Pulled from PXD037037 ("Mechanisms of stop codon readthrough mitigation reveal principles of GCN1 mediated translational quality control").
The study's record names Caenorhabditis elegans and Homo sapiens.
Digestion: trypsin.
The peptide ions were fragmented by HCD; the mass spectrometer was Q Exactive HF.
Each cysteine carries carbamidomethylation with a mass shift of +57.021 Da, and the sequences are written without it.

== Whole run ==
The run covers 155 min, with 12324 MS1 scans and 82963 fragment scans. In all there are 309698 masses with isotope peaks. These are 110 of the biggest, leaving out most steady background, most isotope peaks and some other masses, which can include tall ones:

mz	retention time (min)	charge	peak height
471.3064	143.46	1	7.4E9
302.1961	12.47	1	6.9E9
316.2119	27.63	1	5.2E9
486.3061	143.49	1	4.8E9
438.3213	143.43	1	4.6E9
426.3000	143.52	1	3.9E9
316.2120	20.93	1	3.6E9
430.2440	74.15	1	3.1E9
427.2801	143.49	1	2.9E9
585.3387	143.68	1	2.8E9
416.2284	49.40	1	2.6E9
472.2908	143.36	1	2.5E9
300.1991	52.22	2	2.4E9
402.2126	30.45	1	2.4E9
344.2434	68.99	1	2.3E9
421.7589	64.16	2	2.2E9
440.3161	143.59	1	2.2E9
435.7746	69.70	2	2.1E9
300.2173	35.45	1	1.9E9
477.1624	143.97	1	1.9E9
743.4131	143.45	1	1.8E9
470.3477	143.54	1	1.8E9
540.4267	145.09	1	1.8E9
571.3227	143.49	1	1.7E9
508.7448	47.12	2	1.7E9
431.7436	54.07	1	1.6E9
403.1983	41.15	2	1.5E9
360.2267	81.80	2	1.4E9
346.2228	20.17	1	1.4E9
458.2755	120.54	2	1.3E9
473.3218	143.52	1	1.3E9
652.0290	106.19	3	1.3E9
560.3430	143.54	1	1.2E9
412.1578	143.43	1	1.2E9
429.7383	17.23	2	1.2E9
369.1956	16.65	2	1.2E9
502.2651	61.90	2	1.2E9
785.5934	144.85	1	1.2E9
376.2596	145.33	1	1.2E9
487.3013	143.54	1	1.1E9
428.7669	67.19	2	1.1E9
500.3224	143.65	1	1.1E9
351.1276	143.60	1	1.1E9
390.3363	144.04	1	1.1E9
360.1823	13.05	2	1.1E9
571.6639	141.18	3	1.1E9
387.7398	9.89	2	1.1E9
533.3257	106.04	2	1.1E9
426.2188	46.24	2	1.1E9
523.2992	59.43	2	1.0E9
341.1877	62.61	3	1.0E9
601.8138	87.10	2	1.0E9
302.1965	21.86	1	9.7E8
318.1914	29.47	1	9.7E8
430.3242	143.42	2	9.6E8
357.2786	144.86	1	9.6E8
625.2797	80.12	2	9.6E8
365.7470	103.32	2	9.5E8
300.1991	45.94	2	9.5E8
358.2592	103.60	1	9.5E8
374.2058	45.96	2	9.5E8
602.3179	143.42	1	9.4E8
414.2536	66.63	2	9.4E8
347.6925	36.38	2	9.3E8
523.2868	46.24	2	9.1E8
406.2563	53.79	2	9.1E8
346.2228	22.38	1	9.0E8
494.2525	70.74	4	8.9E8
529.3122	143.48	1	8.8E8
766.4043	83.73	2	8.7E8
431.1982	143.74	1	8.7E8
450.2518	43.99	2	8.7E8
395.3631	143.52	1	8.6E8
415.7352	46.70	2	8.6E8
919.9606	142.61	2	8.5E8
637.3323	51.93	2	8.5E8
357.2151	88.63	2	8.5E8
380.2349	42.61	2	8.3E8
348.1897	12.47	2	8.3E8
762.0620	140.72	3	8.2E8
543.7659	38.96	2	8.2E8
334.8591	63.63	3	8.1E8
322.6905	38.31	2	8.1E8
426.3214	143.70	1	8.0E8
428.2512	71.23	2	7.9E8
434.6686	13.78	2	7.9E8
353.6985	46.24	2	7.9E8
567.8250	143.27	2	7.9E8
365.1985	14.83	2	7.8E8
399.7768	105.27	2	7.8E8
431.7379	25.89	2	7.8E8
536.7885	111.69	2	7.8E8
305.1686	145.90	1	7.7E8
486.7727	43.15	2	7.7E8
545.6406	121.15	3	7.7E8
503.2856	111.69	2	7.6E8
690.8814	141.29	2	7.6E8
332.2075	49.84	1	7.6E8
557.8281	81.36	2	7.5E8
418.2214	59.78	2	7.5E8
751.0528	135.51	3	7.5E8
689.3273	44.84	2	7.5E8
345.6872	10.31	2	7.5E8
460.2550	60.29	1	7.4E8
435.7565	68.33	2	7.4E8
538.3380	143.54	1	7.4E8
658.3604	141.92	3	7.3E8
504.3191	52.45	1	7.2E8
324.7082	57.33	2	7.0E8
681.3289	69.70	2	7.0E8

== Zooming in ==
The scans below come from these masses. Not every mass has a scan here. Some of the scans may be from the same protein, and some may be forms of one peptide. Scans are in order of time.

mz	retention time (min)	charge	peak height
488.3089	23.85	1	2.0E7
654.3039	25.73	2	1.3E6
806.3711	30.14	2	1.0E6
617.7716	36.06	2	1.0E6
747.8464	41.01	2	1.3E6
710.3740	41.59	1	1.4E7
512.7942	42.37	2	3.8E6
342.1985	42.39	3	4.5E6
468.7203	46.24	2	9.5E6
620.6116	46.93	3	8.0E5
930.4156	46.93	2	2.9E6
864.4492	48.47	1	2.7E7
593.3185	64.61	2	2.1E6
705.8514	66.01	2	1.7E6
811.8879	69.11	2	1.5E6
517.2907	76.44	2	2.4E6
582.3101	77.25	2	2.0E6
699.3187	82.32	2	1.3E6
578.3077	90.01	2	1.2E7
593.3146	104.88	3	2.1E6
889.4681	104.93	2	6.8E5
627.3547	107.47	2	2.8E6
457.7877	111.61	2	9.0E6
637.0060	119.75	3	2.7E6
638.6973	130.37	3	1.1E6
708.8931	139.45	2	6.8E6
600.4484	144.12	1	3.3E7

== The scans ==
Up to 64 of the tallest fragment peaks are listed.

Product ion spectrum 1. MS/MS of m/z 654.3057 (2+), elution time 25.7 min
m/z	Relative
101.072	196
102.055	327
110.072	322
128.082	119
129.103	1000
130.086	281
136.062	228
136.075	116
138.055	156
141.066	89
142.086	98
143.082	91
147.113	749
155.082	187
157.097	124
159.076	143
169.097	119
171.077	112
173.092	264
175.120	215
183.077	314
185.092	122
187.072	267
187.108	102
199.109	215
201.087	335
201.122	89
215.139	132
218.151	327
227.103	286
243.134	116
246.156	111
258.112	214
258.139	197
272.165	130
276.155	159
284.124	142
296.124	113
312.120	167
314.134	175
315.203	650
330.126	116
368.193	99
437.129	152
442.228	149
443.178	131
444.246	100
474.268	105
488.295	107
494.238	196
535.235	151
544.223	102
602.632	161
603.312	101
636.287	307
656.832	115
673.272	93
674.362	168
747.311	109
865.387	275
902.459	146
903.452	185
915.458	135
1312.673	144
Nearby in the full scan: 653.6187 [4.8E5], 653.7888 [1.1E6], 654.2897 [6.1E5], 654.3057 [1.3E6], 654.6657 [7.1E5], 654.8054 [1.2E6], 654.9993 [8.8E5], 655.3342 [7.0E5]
What each peak is:
| m/z | ion |
|---|---|
| 147.113 | y1 |
| 276.155 | y2 |
| 535.235 | y5 |
| 636.287 | y6 |
| 865.387 | y8 |
| 201.087 | b2 |
| 330.126 | b3 |
| 129.103 | y1-H2O |
| 130.086 | y1-NH3 |
| 747.311 | y7-NH3 |
| 183.077 | b2-H2O |
| 312.120 | b3-H2O |
| 102.055 | a1 |
| 173.092 | a2 |
| 444.246 | int. LTQT |
| 101.072 | imm. Q |
Ranked matches:
#1 EAELTQTGSDEK (0.99)

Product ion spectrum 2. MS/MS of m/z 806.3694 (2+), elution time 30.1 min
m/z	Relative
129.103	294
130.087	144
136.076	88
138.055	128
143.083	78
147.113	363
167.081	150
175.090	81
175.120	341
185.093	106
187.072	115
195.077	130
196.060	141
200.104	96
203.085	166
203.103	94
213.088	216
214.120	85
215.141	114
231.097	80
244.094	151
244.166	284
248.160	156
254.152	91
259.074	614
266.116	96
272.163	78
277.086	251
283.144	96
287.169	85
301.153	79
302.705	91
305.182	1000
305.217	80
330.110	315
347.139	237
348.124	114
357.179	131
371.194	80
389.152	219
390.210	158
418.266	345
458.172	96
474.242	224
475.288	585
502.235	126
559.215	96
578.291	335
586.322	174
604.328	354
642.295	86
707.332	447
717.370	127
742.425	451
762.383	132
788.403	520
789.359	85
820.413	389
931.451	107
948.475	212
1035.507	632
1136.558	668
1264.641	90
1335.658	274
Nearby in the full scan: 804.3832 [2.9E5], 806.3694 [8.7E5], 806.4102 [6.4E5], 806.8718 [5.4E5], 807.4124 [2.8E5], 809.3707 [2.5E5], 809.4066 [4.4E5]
What each peak is:
| m/z | ion |
|---|---|
| 175.120 | y1 |
| 390.210 | y3 |
| 578.291 | y5 |
| 707.332 | y6 |
| 820.413 | y7 |
| 948.475 | y8 |
| 1035.507 | y9 |
| 1136.558 | y10 |
| 1335.658 | y12 |
| 277.086 | b2 |
| 348.124 | b3 |
| 931.451 | y8-NH3 |
| 213.088 | b2-CH4SO |
| 259.074 | b2-H2O |
| 330.110 | b3-H2O |
| 458.172 | b4-H2O |
| 559.215 | b5-H2O |
| 301.153 | int. AQT |
| 347.139 | int. M[+15.9949]AQ |
| 371.194 | int. QIE |
Ranked matches:
#1 EM[+15.9949]AQTSQIESTSQR (0.99)

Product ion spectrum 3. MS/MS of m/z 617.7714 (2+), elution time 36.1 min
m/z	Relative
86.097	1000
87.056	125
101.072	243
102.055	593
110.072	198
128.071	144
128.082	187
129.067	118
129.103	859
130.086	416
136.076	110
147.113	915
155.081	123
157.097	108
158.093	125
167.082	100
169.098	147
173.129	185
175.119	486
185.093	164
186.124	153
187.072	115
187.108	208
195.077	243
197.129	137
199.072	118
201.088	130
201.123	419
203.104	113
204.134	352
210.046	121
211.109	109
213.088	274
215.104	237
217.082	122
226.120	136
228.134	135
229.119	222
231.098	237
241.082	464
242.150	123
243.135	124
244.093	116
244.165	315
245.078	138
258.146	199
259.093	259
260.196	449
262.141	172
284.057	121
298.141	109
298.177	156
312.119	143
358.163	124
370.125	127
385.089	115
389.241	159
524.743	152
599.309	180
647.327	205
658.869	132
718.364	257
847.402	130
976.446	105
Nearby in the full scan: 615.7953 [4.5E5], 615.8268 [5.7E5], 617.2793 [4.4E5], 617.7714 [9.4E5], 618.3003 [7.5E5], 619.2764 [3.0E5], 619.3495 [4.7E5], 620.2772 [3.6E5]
What each peak is:
| m/z | ion |
|---|---|
| 147.113 | y1 |
| 260.196 | y2 |
| 389.241 | y3 |
| 647.327 | y5 |
| 718.364 | y6 |
| 847.402 | y7 |
| 976.446 | y8 |
| 259.093 | b2 |
| 129.103 | y1-H2O |
| 130.086 | y1-NH3 |
| 241.082 | b2-H2O |
| 370.125 | b3-H2O |
| 102.055 | a1 |
| 231.098 | a2 |
| 86.097 | imm. L/I |
Ranked matches:
#1 EEEEAEEELK (0.99)

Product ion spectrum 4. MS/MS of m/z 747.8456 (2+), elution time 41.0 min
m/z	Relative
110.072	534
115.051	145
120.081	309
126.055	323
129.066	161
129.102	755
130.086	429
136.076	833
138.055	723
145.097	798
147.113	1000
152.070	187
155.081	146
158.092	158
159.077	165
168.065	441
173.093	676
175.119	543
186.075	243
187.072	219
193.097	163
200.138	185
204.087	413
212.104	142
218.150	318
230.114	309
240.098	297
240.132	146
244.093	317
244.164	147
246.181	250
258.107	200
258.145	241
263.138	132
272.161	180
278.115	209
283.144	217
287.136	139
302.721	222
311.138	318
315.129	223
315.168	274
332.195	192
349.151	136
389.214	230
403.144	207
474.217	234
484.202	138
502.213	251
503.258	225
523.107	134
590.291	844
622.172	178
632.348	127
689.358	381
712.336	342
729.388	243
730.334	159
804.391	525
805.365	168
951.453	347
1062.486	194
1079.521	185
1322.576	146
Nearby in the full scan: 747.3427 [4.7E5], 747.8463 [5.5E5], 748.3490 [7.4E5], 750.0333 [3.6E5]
What each peak is:
| m/z | ion |
|---|---|
| 147.113 | y1 |
| 389.214 | y3 |
| 503.258 | y4 |
| 590.291 | y5 |
| 689.358 | y6 |
| 804.391 | y7 |
| 951.453 | y8 |
| 1079.521 | y9 |
| 173.093 | b2 |
| 230.114 | b3 |
| 287.136 | b4 |
| 129.102 | y1-H2O |
| 130.086 | y1-NH3 |
| 258.145 | y2-NH3 |
| 1062.486 | y9-NH3 |
| 155.081 | b2-H2O |
| 212.104 | b3-H2O |
| 145.097 | a2 |
| 244.093 | int. GGE |
| 315.129 | int. GEQ |
| 120.081 | imm. F |
Ranked matches:
#1 TAGGEQFDVSNNQK (0.99)

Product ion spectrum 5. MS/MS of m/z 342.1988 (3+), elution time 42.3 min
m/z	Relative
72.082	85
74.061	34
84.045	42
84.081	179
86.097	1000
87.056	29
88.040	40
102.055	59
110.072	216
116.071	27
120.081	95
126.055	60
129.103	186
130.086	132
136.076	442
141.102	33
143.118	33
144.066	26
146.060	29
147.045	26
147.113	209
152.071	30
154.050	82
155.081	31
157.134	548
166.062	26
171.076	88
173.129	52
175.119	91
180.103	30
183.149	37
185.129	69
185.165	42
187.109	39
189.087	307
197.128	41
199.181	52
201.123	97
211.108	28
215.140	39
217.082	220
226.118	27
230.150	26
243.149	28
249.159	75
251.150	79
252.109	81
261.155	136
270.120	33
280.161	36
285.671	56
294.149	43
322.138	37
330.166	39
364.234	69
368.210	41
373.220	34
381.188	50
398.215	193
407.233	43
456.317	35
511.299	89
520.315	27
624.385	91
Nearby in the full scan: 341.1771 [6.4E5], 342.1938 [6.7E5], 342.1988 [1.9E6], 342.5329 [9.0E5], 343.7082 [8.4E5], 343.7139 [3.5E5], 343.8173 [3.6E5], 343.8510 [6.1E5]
What each peak is:
| m/z | ion |
|---|---|
| 147.113 | y1 |
| 74.061 | y1++ |
| 261.155 | y2 |
| 398.215 | y3 |
| 511.299 | y4 |
| 624.385 | y5 |
| 185.129 | b2 |
| 129.103 | y1-H2O |
| 130.086 | y1-NH3 |
| 381.188 | y3-NH3 |
| 368.210 | y6-H2O++ |
| 157.134 | a2 |
| 173.129 | int. IS-CO |
| 189.087 | int. SE-CO |
| 201.123 | int. IS |
| 217.082 | int. SE |
| 251.150 | int. IH |
| 252.109 | int. HN |
| 330.166 | int. ISE |
| 364.234 | int. IIH |
| 84.045 | imm. E-H2O |
| 84.081 | imm. K-NH3 |
| 86.097 | imm. L/I |
| 87.056 | imm. N |
| 102.055 | imm. E |
| 110.072 | imm. H |
Ranked matches:
#1 AISEIIHNK (0.99)

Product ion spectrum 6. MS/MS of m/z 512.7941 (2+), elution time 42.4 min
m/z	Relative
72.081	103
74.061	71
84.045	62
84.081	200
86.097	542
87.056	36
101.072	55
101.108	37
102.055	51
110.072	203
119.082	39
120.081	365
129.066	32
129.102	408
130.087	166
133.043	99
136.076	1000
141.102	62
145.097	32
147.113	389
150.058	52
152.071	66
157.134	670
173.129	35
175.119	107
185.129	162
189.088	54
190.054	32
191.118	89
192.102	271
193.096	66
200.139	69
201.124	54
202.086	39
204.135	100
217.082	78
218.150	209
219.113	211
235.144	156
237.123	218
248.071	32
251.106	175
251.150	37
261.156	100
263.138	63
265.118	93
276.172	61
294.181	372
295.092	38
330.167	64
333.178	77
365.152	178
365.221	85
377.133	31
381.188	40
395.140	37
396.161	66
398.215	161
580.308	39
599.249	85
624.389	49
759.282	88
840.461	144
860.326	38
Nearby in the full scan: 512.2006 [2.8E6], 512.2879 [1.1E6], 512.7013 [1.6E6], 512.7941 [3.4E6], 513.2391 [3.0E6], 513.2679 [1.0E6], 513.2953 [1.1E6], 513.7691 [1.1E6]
Same neutral mass as scan 5, in a different charge state and at about the same time. Recurring here: scan 5's b2, y1, y2, y3 and y5.
What each peak is:
| m/z | ion |
|---|---|
| 147.113 | y1 |
| 261.156 | y2 |
| 398.215 | y3 |
| 624.389 | y5 |
| 840.461 | y7 |
| 185.129 | b2 |
| 129.102 | y1-H2O |
| 130.087 | y1-NH3 |
| 381.188 | y3-NH3 |
| 157.134 | a2 |
| 330.167 | int. ISE |
| 84.045 | imm. E-H2O |
| 84.081 | imm. K-NH3 |
| 86.097 | imm. L/I |
| 87.056 | imm. N |
| 101.108 | imm. K |
| 102.055 | imm. E |
| 110.072 | imm. H |
Ranked matches:
#1 AISEIIHNK (0.98)

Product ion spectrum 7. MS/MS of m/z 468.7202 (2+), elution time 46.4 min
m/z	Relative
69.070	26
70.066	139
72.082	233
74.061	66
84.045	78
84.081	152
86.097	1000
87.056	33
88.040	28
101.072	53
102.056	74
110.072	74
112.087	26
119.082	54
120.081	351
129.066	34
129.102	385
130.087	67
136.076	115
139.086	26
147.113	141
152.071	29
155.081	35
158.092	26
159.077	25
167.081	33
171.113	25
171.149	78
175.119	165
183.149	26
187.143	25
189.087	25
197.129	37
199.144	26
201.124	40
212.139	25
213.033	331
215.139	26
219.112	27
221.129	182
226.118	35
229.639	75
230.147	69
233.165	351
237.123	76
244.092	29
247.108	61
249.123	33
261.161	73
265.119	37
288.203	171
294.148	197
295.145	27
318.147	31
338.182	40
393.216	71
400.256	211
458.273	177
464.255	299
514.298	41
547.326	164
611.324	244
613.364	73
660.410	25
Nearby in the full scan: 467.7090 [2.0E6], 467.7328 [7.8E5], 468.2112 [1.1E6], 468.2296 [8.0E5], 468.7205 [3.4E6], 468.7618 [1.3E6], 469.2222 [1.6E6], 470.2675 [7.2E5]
What each peak is: -
Ranked matches: no peptide assigned

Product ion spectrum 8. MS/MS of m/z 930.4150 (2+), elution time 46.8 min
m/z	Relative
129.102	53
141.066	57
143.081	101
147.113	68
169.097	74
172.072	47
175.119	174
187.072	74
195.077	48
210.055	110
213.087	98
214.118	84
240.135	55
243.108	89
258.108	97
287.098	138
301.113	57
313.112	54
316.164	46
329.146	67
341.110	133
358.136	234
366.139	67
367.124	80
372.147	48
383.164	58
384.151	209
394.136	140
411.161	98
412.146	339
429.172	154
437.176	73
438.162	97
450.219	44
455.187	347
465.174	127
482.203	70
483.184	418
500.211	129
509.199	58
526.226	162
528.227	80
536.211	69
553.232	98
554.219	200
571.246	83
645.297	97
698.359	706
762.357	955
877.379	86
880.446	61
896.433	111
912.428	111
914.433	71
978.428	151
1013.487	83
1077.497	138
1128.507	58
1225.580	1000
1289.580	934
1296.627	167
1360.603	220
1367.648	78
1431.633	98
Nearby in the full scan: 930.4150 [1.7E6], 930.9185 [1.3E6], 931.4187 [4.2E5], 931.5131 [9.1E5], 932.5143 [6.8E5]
What each peak is:
| m/z | ion |
|---|---|
| 175.119 | y1 |
| 450.219 | y3 |
| 762.357 | y6 |
| 877.379 | y7 |
| 978.428 | y8 |
| 1077.497 | y9 |
| 1289.580 | y11 |
| 645.297 | y11++ |
| 1360.603 | y12 |
| 1431.633 | y13 |
| 143.081 | b2 |
| 429.172 | b5 |
| 500.211 | b6 |
| 571.246 | b7 |
| 698.359 | y6-CH4SO |
| 914.433 | y8-CH4SO |
| 1225.580 | y11-CH4SO |
| 1367.648 | y13-CH4SO |
| 411.161 | b5-H2O |
| 412.146 | b5-NH3 |
| 482.203 | b6-H2O |
| 483.184 | b6-NH3 |
| 553.232 | b7-H2O |
| 554.219 | b7-NH3 |
| 169.097 | int. AP |
| 172.072 | int. GN |
| 187.072 | int. DA |
| 213.087 | int. PD |
| 240.135 | int. AAP |
| 243.108 | int. AGN |
| 258.108 | int. DAA |
| 287.098 | int. GND |
| 301.113 | int. NDA |
| 358.136 | int. AGND |
| 528.227 | int. PDVTD |
Ranked matches:
#1 AAGNDAAPDVTDPSQM[+15.9949]QR (0.95)

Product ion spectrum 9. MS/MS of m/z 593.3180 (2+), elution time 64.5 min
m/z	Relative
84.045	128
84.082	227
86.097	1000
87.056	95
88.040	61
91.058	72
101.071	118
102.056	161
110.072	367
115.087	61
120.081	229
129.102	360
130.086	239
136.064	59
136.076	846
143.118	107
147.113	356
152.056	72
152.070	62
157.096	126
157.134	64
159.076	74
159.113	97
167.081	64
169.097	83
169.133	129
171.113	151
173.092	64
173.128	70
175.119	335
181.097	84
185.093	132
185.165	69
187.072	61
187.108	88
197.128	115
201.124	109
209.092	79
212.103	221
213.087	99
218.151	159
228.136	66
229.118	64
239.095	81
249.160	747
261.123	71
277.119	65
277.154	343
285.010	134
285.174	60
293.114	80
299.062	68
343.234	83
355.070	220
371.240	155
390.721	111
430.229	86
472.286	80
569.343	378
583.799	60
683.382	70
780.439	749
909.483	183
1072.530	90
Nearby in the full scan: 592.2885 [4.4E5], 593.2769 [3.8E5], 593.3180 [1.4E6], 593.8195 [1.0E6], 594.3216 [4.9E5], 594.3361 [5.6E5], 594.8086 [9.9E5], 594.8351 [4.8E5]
What each peak is:
| m/z | ion |
|---|---|
| 175.119 | y1 |
| 371.240 | y3 |
| 472.286 | y4 |
| 569.343 | y5 |
| 285.174 | y5++ |
| 683.382 | y6 |
| 780.439 | y7 |
| 390.721 | y7++ |
| 909.483 | y8 |
| 1072.530 | y9 |
| 277.154 | b2 |
| 249.160 | a2 |
| 169.133 | int. PV-CO |
| 197.128 | int. PV |
| 212.103 | int. PN |
| 293.114 | int. YE |
| 84.045 | imm. E-H2O |
| 86.097 | imm. L/I |
| 87.056 | imm. N |
| 102.056 | imm. E |
| 136.076 | imm. Y |
Ranked matches:
#1 IYEPNPTPVR (0.99)

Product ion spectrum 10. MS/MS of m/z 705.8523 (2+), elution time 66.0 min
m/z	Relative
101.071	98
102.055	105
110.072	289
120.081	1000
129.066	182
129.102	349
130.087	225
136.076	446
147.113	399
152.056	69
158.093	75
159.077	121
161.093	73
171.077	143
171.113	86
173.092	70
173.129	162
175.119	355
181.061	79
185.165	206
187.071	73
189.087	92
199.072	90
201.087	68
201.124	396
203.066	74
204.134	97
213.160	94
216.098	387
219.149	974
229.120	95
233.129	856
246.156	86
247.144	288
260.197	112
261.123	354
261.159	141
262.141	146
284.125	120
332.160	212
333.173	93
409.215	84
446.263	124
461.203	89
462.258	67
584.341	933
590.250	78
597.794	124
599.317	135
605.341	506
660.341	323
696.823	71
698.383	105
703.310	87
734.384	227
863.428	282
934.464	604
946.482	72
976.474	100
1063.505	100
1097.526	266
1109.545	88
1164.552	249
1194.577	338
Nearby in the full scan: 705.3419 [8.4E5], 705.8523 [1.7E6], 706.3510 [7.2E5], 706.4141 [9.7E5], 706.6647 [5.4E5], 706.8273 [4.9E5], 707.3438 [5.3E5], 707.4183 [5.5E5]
What each peak is:
| m/z | ion |
|---|---|
| 147.113 | y1 |
| 262.141 | y2 |
| 462.258 | y4 |
| 599.317 | y5 |
| 698.383 | y6 |
| 976.474 | y8 |
| 1063.505 | y9 |
| 1164.552 | y10 |
| 247.144 | b2 |
| 129.102 | y1-H2O |
| 130.087 | y1-NH3 |
| 219.149 | a2 |
| 110.072 | imm. H |
| 120.081 | imm. F |
| 136.076 | imm. Y |
Ranked matches:
#1 FVTSYDVHTVDK (0.99)
Likely interfering peptide: TNPYAEEPVYAR (2+), giving y1 175.119, b2 216.098, y2 246.156, y5 605.341, y6 734.384, y7 863.428, y8 934.464, y9 1097.526, y10 1194.577

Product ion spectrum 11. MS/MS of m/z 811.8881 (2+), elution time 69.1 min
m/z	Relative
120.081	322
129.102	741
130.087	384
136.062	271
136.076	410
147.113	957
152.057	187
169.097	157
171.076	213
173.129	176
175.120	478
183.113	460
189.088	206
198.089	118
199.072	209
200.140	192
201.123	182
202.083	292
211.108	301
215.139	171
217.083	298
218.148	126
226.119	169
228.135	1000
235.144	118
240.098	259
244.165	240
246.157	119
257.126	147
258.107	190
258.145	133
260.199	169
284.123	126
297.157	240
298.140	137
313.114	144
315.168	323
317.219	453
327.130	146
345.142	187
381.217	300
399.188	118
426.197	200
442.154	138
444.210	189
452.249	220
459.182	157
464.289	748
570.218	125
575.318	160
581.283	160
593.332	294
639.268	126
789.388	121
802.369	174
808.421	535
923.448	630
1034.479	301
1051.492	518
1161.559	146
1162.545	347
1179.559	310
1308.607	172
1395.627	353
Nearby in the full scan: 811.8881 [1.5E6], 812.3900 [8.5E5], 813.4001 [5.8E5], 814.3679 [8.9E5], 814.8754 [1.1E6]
What each peak is:
| m/z | ion |
|---|---|
| 147.113 | y1 |
| 260.199 | y2 |
| 317.219 | y3 |
| 464.289 | y4 |
| 593.332 | y5 |
| 808.421 | y7 |
| 923.448 | y8 |
| 1179.559 | y10 |
| 1308.607 | y11 |
| 1395.627 | y12 |
| 228.135 | b2 |
| 315.168 | b3 |
| 444.210 | b4 |
| 129.102 | y1-H2O |
| 130.087 | y1-NH3 |
| 575.318 | y5-H2O |
| 1034.479 | y9-NH3 |
| 1161.559 | y10-H2O |
| 1162.545 | y10-NH3 |
| 581.283 | y10-H2O++ |
| 211.108 | b2-NH3 |
| 297.157 | b3-H2O |
| 298.140 | b3-NH3 |
| 426.197 | b4-H2O |
| 200.140 | a2 |
| 189.088 | int. SE-CO |
| 199.072 | int. SE-H2O |
| 202.083 | int. NS |
| 217.083 | int. SE |
| 240.098 | int. EQ-H2O |
| 257.126 | int. QQ |
| 258.107 | int. EQ |
| 327.130 | int. SEQ-H2O |
| 345.142 | int. SEQ |
| 459.182 | int. NSEQ |
| 120.081 | imm. F |
Ranked matches:
#1 LNSEQQDSQEFGLK (0.99)

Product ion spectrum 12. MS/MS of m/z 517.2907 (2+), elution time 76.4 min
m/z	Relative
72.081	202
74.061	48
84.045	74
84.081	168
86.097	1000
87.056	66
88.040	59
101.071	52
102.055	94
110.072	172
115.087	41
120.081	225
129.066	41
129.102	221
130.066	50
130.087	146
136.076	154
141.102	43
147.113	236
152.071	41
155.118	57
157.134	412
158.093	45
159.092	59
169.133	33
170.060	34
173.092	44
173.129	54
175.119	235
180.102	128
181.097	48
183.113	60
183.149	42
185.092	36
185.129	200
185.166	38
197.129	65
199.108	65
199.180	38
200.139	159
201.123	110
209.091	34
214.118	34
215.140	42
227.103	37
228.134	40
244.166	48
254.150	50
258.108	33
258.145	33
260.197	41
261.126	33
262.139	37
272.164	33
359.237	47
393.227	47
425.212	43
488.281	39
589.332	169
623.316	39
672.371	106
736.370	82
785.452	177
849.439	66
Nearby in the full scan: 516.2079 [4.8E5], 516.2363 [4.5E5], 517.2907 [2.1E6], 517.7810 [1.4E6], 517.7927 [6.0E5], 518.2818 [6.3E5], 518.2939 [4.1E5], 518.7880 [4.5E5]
What each peak is:
| m/z | ion |
|---|---|
| 175.119 | y1 |
| 359.237 | y3 |
| 488.281 | y4 |
| 589.332 | y5 |
| 736.370 | y6 |
| 849.439 | y7 |
| 185.129 | b2 |
| 158.093 | y1-NH3 |
| 672.371 | y6-CH4SO |
| 785.452 | y7-CH4SO |
| 157.134 | a2 |
| 74.061 | imm. T |
| 84.045 | imm. E-H2O |
| 86.097 | imm. L/I |
| 102.055 | imm. E |
Ranked matches:
#1 AILM[+15.9949]TEALR (0.99)

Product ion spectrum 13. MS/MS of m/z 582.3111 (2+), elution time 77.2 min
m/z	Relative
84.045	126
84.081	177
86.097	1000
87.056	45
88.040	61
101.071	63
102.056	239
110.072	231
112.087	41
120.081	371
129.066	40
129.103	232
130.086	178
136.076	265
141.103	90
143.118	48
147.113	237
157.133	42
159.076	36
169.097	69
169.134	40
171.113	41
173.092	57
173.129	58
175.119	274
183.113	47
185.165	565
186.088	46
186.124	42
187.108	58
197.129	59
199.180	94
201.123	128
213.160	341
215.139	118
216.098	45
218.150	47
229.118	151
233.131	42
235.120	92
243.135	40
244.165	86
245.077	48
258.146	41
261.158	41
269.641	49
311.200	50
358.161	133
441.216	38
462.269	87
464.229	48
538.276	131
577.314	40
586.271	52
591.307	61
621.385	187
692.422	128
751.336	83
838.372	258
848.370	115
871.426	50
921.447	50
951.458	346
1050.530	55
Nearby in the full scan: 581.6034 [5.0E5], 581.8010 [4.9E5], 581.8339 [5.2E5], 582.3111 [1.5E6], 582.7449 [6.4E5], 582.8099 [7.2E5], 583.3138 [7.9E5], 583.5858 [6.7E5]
What each peak is:
| m/z | ion |
|---|---|
| 175.119 | y1 |
| 462.269 | y4 |
| 591.307 | y5 |
| 751.336 | y6 |
| 838.372 | y7 |
| 951.458 | y8 |
| 1050.530 | y9 |
| 213.160 | b2 |
| 185.165 | a2 |
| 84.045 | imm. E-H2O |
| 86.097 | imm. L/I |
| 102.056 | imm. E |
| 112.087 | imm. R-NH3 |
Ranked matches:
#1 IVLSCESLSR (0.99)

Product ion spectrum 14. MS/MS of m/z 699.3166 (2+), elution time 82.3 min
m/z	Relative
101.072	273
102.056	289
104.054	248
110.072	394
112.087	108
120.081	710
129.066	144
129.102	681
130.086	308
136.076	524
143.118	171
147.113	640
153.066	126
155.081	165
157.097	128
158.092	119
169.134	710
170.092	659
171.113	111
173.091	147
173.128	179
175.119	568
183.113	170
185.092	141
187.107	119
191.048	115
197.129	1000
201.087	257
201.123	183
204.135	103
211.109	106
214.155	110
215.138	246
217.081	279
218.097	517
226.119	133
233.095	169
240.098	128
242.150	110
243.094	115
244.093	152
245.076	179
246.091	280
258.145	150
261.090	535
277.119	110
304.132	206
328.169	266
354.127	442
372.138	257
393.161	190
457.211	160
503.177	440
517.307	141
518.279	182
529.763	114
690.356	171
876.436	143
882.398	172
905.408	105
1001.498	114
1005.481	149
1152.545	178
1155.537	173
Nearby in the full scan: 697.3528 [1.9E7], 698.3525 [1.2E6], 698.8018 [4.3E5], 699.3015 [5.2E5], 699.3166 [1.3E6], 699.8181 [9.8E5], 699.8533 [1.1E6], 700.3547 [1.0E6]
What each peak is:
| m/z | ion |
|---|---|
| 147.113 | y1 |
| 518.279 | y4 |
| 876.436 | y7 |
| 1005.481 | y8 |
| 1152.545 | y9 |
| 246.091 | b2 |
| 393.161 | b3 |
| 129.102 | y1-H2O |
| 130.086 | y1-NH3 |
| 258.145 | y2-H2O |
| 218.097 | a2 |
| 101.072 | imm. Q |
| 102.056 | imm. E |
| 104.054 | imm. M |
| 120.081 | imm. F |
Ranked matches:
#1 NMFETEQLEEK (0.80)

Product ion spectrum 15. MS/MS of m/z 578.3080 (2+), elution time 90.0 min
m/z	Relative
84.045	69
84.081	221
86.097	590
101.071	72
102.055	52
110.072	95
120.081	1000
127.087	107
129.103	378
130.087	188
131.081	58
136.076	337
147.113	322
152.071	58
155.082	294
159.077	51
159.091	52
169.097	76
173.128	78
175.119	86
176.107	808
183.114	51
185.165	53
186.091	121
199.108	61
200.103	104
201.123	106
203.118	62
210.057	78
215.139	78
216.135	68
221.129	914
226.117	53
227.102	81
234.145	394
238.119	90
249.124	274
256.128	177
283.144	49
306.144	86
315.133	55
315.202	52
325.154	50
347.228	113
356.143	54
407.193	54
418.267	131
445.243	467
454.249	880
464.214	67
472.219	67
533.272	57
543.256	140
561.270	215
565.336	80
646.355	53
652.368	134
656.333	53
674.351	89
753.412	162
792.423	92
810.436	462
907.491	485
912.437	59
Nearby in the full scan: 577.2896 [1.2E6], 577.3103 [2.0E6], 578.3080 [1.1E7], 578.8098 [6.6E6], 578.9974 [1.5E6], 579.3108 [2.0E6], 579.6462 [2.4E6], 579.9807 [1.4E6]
What each peak is:
| m/z | ion |
|---|---|
| 147.113 | y1 |
| 234.145 | y2 |
| 347.228 | y3 |
| 418.267 | y4 |
| 565.336 | y5 |
| 652.368 | y6 |
| 753.412 | y7 |
| 810.436 | y8 |
| 907.491 | y9 |
| 454.249 | y9++ |
| 249.124 | b2 |
| 129.103 | y1-H2O |
| 130.087 | y1-NH3 |
| 216.135 | y2-H2O |
| 792.423 | y8-H2O |
| 445.243 | y9-H2O++ |
| 221.129 | a2 |
| 127.087 | int. PG-CO |
| 131.081 | int. GT-CO |
| 155.082 | int. PG |
| 159.077 | int. GT |
| 173.128 | int. IS-CO |
| 183.114 | int. IS-H2O |
| 199.108 | int. TP |
| 201.123 | int. IS |
| 238.119 | int. TPG-H2O |
| 256.128 | int. TPG |
| 306.144 | int. SFA |
| 407.193 | int. TSFA |
| 561.270 | int. PGTSFA |
| 84.081 | imm. K-NH3 |
| 86.097 | imm. L/I |
| 120.081 | imm. F |
Ranked matches:
#1 FTPGTSFAISK (0.99)

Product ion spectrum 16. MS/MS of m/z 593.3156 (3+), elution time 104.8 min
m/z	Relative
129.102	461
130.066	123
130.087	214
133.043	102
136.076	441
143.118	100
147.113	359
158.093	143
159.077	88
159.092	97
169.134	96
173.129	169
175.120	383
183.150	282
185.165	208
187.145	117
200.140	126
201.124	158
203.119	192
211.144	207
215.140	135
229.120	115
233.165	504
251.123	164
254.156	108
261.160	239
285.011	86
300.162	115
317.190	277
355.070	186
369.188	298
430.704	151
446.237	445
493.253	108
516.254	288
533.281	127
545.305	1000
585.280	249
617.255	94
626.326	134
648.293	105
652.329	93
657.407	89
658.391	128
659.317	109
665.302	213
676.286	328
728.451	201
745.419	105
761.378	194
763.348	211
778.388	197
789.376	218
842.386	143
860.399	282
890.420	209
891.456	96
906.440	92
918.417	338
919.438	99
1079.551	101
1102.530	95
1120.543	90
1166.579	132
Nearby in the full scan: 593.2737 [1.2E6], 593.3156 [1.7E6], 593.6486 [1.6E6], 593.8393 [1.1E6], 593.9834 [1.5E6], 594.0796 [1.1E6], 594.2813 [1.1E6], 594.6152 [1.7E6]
What each peak is:
| m/z | ion |
|---|---|
| 175.120 | y1 |
| 317.190 | y3 |
| 446.237 | y4 |
| 545.305 | y5 |
| 658.391 | y6 |
| 745.419 | y7 |
| 1079.551 | y10 |
| 1166.579 | y11 |
| 652.329 | y12++ |
| 261.160 | b2 |
| 1120.543 | b10 |
| 158.093 | y1-NH3 |
| 1102.530 | b10-H2O |
| 233.165 | a2 |
| 136.076 | imm. Y |
Ranked matches:
#1 LFITHSGYNSIVEAAR (0.99)

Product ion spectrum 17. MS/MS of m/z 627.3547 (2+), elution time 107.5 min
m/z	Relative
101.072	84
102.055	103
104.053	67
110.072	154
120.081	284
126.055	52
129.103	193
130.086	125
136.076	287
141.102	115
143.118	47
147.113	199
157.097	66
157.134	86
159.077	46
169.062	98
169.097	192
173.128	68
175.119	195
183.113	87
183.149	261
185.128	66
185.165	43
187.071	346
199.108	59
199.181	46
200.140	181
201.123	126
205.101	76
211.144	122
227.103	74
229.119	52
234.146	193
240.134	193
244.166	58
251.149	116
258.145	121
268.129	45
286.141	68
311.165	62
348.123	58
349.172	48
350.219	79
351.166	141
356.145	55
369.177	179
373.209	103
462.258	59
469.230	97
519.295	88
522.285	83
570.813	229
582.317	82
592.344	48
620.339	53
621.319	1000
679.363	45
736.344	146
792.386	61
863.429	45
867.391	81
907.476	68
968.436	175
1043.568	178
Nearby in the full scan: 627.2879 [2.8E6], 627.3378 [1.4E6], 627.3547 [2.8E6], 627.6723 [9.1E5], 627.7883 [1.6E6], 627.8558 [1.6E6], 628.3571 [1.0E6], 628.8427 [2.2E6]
What each peak is:
| m/z | ion |
|---|---|
| 147.113 | y1 |
| 234.146 | y2 |
| 349.172 | y3 |
| 462.258 | y4 |
| 1043.568 | y9 |
| 522.285 | y9++ |
| 570.813 | y10++ |
| 211.144 | b2 |
| 679.363 | b6 |
| 129.103 | y1-H2O |
| 130.086 | y1-NH3 |
| 183.149 | a2 |
| 102.055 | imm. E |
Ranked matches:
#1 LPPEELIIDSK (0.99)

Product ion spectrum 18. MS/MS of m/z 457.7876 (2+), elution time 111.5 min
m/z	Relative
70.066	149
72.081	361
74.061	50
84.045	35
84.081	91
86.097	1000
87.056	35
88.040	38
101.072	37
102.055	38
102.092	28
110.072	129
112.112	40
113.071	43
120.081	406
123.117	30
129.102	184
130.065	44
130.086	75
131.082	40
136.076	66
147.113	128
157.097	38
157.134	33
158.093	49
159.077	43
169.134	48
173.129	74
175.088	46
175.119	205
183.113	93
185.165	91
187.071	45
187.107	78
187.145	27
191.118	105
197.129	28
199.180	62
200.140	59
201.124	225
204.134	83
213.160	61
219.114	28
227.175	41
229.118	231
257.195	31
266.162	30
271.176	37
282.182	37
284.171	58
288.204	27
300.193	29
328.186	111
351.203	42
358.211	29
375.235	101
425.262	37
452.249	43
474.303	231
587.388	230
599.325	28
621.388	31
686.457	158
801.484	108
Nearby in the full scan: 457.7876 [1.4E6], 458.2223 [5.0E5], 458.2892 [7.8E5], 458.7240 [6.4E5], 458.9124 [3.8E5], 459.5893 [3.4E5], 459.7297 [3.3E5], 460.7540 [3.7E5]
What each peak is:
| m/z | ion |
|---|---|
| 175.119 | y1 |
| 288.204 | y2 |
| 375.235 | y3 |
| 474.303 | y4 |
| 587.388 | y5 |
| 686.457 | y6 |
| 801.484 | y7 |
| 229.118 | b2 |
| 328.186 | b3 |
| 158.093 | y1-NH3 |
| 271.176 | y2-NH3 |
| 358.211 | y3-NH3 |
| 201.124 | a2 |
| 300.193 | a3 |
| 185.165 | int. VL-CO |
| 187.107 | int. VS |
| 213.160 | int. VL |
| 72.081 | imm. V |
| 86.097 | imm. L/I |
| 88.040 | imm. D |
Ranked matches:
#1 LDVLVSIR (0.99)

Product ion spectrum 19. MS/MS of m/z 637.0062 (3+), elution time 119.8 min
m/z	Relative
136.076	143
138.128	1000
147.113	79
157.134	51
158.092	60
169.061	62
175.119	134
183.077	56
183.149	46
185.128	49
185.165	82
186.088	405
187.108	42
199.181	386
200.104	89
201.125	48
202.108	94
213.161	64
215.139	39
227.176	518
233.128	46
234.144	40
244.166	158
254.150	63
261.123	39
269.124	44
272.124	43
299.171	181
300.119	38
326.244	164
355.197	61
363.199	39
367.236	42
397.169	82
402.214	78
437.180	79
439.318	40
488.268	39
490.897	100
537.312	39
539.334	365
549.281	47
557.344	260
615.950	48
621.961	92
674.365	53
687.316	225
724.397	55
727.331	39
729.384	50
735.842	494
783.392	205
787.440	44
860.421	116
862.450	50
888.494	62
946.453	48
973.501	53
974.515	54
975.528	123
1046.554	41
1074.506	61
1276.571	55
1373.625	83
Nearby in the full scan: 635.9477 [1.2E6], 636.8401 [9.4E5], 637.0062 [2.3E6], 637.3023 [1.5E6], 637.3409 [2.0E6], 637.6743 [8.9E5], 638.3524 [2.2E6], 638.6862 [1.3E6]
What each peak is:
| m/z | ion |
|---|---|
| 175.119 | y1 |
| 363.199 | y3 |
| 549.281 | y4 |
| 783.392 | y6 |
| 946.453 | y7 |
| 1074.506 | y8 |
| 1276.571 | y10 |
| 1373.625 | y11 |
| 687.316 | y11++ |
| 735.842 | y12++ |
| 227.176 | b2 |
| 326.244 | b3 |
| 158.092 | y1-NH3 |
| 727.331 | y12-NH3++ |
| 199.181 | a2 |
| 300.119 | int. PSD |
| 397.169 | int. PPSD |
| 136.076 | imm. Y |
Ranked matches:
#1 IIVLPPSDQYPHWTSR (0.99)

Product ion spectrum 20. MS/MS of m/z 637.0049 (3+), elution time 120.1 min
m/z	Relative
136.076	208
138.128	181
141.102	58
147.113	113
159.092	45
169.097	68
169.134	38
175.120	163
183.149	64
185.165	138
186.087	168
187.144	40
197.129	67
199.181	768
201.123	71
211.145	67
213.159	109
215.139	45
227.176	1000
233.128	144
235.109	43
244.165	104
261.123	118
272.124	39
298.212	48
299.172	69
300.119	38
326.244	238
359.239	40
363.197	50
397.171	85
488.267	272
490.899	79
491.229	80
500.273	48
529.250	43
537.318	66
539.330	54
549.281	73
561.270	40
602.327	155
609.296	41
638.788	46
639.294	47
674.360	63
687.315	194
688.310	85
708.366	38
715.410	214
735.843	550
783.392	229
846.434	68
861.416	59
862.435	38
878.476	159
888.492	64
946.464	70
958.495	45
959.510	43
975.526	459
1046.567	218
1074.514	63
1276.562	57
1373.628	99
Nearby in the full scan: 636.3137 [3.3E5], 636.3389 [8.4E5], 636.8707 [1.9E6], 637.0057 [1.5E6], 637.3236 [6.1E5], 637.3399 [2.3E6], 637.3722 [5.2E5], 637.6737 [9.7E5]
Same precursor as scan 19 and at about the same time. The peaks in common include that scan's y4, y6, y7, y8, y10, y11, y11++ and y12++.
What each peak is:
| m/z | ion |
|---|---|
| 175.120 | y1 |
| 363.197 | y3 |
| 549.281 | y4 |
| 783.392 | y6 |
| 946.464 | y7 |
| 1074.514 | y8 |
| 1276.562 | y10 |
| 638.788 | y10++ |
| 1373.628 | y11 |
| 687.315 | y11++ |
| 735.843 | y12++ |
| 227.176 | b2 |
| 326.244 | b3 |
| 529.250 | y8-NH3++ |
| 199.181 | a2 |
| 183.149 | int. LP-CO |
| 185.165 | int. IV-CO |
| 211.145 | int. LP |
| 213.159 | int. IV |
| 233.128 | int. YP-CO |
| 261.123 | int. YP |
| 300.119 | int. PSD |
| 397.171 | int. PPSD |
| 136.076 | imm. Y |
| 159.092 | imm. W |
| 639.294 | y10++ M+1 |
Ranked matches:
#1 IIVLPPSDQYPHWTSR (0.99)

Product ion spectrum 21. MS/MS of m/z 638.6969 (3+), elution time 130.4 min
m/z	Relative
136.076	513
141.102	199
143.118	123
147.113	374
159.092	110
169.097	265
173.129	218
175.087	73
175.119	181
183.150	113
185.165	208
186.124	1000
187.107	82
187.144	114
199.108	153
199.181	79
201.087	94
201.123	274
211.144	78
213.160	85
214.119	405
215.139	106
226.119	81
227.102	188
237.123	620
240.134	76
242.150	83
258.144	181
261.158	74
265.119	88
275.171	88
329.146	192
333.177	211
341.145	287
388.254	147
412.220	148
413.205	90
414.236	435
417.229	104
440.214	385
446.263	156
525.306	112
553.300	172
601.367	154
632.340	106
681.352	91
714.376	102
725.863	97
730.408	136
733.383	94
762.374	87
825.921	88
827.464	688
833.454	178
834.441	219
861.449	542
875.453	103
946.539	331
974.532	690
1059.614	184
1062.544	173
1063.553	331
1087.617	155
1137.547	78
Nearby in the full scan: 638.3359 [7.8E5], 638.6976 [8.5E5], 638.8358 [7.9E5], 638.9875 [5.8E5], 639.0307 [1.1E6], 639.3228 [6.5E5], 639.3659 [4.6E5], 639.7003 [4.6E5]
What each peak is:
| m/z | ion |
|---|---|
| 147.113 | y1 |
| 275.171 | y2 |
| 388.254 | y3 |
| 601.367 | y5 |
| 730.408 | y6 |
| 827.464 | y7 |
| 414.236 | y7++ |
| 213.160 | b2 |
| 714.376 | b6 |
| 861.449 | b7 |
| 974.532 | b8 |
| 1087.617 | b9 |
| 258.144 | y2-NH3 |
| 185.165 | a2 |
| 833.454 | a7 |
| 946.539 | a8 |
| 1059.614 | a9 |
| 341.145 | int. PEN |
| 440.214 | int. PENV |
| 553.300 | int. PENVL |
Ranked matches:
#1 VIERESFLLPENVLQK (0.99)
Likely interfering peptide: NVDITTWLGEK (2+), giving b2 214.119, b3 329.146, y3 333.177, y4 446.263, y5 632.340, y7 834.441, y9 1062.544

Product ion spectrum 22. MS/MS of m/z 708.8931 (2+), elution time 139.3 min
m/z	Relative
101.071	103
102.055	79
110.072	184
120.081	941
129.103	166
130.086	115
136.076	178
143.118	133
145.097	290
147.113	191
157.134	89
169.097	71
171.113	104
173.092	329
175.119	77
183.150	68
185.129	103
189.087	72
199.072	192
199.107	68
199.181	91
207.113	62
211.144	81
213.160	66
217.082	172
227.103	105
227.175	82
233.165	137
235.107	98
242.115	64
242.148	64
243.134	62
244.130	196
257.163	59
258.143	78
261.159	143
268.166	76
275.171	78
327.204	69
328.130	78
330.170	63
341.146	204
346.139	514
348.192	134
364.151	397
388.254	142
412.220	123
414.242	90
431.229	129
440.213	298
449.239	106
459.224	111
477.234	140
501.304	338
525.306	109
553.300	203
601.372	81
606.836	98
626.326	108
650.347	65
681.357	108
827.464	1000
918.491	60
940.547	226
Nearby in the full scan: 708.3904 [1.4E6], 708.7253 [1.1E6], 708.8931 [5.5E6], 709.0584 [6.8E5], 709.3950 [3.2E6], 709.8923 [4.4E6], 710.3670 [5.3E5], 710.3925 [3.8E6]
Compared with scan 21, the neutral mass is about 497.30 Da lighter. Recurring here: scan 21's y1, y2, y3, y5 and y7. Moved by the same mass: that scan's b6 to 217.082 (b2 here), b7 to 364.151 (b3 here), b8 to 477.234 (b4 here).
What each peak is:
| m/z | ion |
|---|---|
| 147.113 | y1 |
| 275.171 | y2 |
| 388.254 | y3 |
| 601.372 | y5 |
| 827.464 | y7 |
| 940.547 | y8 |
| 217.082 | b2 |
| 364.151 | b3 |
| 477.234 | b4 |
| 129.103 | y1-H2O |
| 130.086 | y1-NH3 |
| 257.163 | y2-H2O |
| 258.143 | y2-NH3 |
| 199.072 | b2-H2O |
| 346.139 | b3-H2O |
| 459.224 | b4-H2O |
| 102.055 | a1 |
| 189.087 | a2 |
| 449.239 | a4 |
| 183.150 | int. LP-CO |
| 199.107 | int. PE-CO |
| 199.181 | int. LL-CO |
| 207.113 | int. SF-CO |
| 211.144 | int. LP |
| 213.160 | int. VL |
| 227.103 | int. PE |
| 227.175 | int. LL |
| 233.165 | int. FL-CO |
| 235.107 | int. SF |
| 242.148 | int. LQ |
| 261.159 | int. FL |
| 327.204 | int. NVL |
| 341.146 | int. PEN |
| 348.192 | int. SFL |
| 440.213 | int. PENV |
| 553.300 | int. PENVL |
| 681.357 | int. PENVLQ |
| 101.071 | imm. Q |
| 120.081 | imm. F |
Ranked matches:
#1 ESFLLPENVLQK (0.99)

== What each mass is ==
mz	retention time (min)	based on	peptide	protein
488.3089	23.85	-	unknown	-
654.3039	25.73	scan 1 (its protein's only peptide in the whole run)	EAELTQTGSDEK	tdp-1 (rests on one peptide)
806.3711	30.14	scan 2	EM[+15.9949]AQTSQIESTSQR	rfc-3
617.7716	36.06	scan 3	EEEEAEEELK	smg-6
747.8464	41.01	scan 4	TAGGEQFDVSNNQK	usp-48
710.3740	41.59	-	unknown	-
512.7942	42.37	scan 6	AISEIIHNK	ugt-46
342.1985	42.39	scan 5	AISEIIHNK	ugt-46
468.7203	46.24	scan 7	unknown	-
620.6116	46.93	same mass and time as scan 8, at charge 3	AAGNDAAPDVTDPSQM[+15.9949]QR	tomm-20
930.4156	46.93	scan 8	AAGNDAAPDVTDPSQM[+15.9949]QR	tomm-20
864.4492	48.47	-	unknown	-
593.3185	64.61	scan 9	IYEPNPTPVR	smg-6
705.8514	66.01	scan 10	FVTSYDVHTVDK	Y43F8C.13
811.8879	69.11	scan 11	LNSEQQDSQEFGLK	usp-48
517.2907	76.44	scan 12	AILM[+15.9949]TEALR	rfc-3
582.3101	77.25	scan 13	IVLSCESLSR	rfc-3
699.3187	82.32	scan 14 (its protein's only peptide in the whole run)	NMFETEQLEEK (uncertain)	kbp-3, if the peptide is right (rests on one peptide)
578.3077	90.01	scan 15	FTPGTSFAISK	lnkn-1
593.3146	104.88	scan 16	LFITHSGYNSIVEAAR	ugt-46
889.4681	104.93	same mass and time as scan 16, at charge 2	LFITHSGYNSIVEAAR	ugt-46
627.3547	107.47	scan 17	LPPEELIIDSK	usp-48
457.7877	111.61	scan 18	LDVLVSIR	lnkn-1
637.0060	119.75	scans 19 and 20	IIVLPPSDQYPHWTSR	lnkn-1
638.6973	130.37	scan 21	VIERESFLLPENVLQK	rfc-3
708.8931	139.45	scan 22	ESFLLPENVLQK	rfc-3
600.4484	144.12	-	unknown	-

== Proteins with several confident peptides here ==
- Scans 2, 12, 13, 21 and 22: 5 peptides of Replication factor C subunit 3 (rfc-3, Q18547). These scans cover residues 116-129, 163-172, 201-216 and 228-236 of its 354 residues.
- Scans 3 and 9: 2 peptides of PIN domain-containing protein (smg-6, Q9BL68). These scans cover residues 339-348 and 991-1000 of its 1241 residues.
- Scans 4, 11 and 17: 3 peptides of Ubiquitin carboxyl-terminal hydrolase usp-48 (usp-48, G5ECC7). These scans cover residues 189-202, 441-451 and 1202-1215 of its 1264 residues.
- Scans 5, 6 and 16: 2 peptides of Putative UDP-glucuronosyltransferase ugt-46 (ugt-46, Q10941). These scans cover residues 368-383 and 428-436 of its 531 residues.
- Scans 15, 18, 19 and 20: 3 peptides of Protein linkin (lnkn-1, P30639). These scans cover residues 71-81, 102-109 and 530-545 of its 599 residues.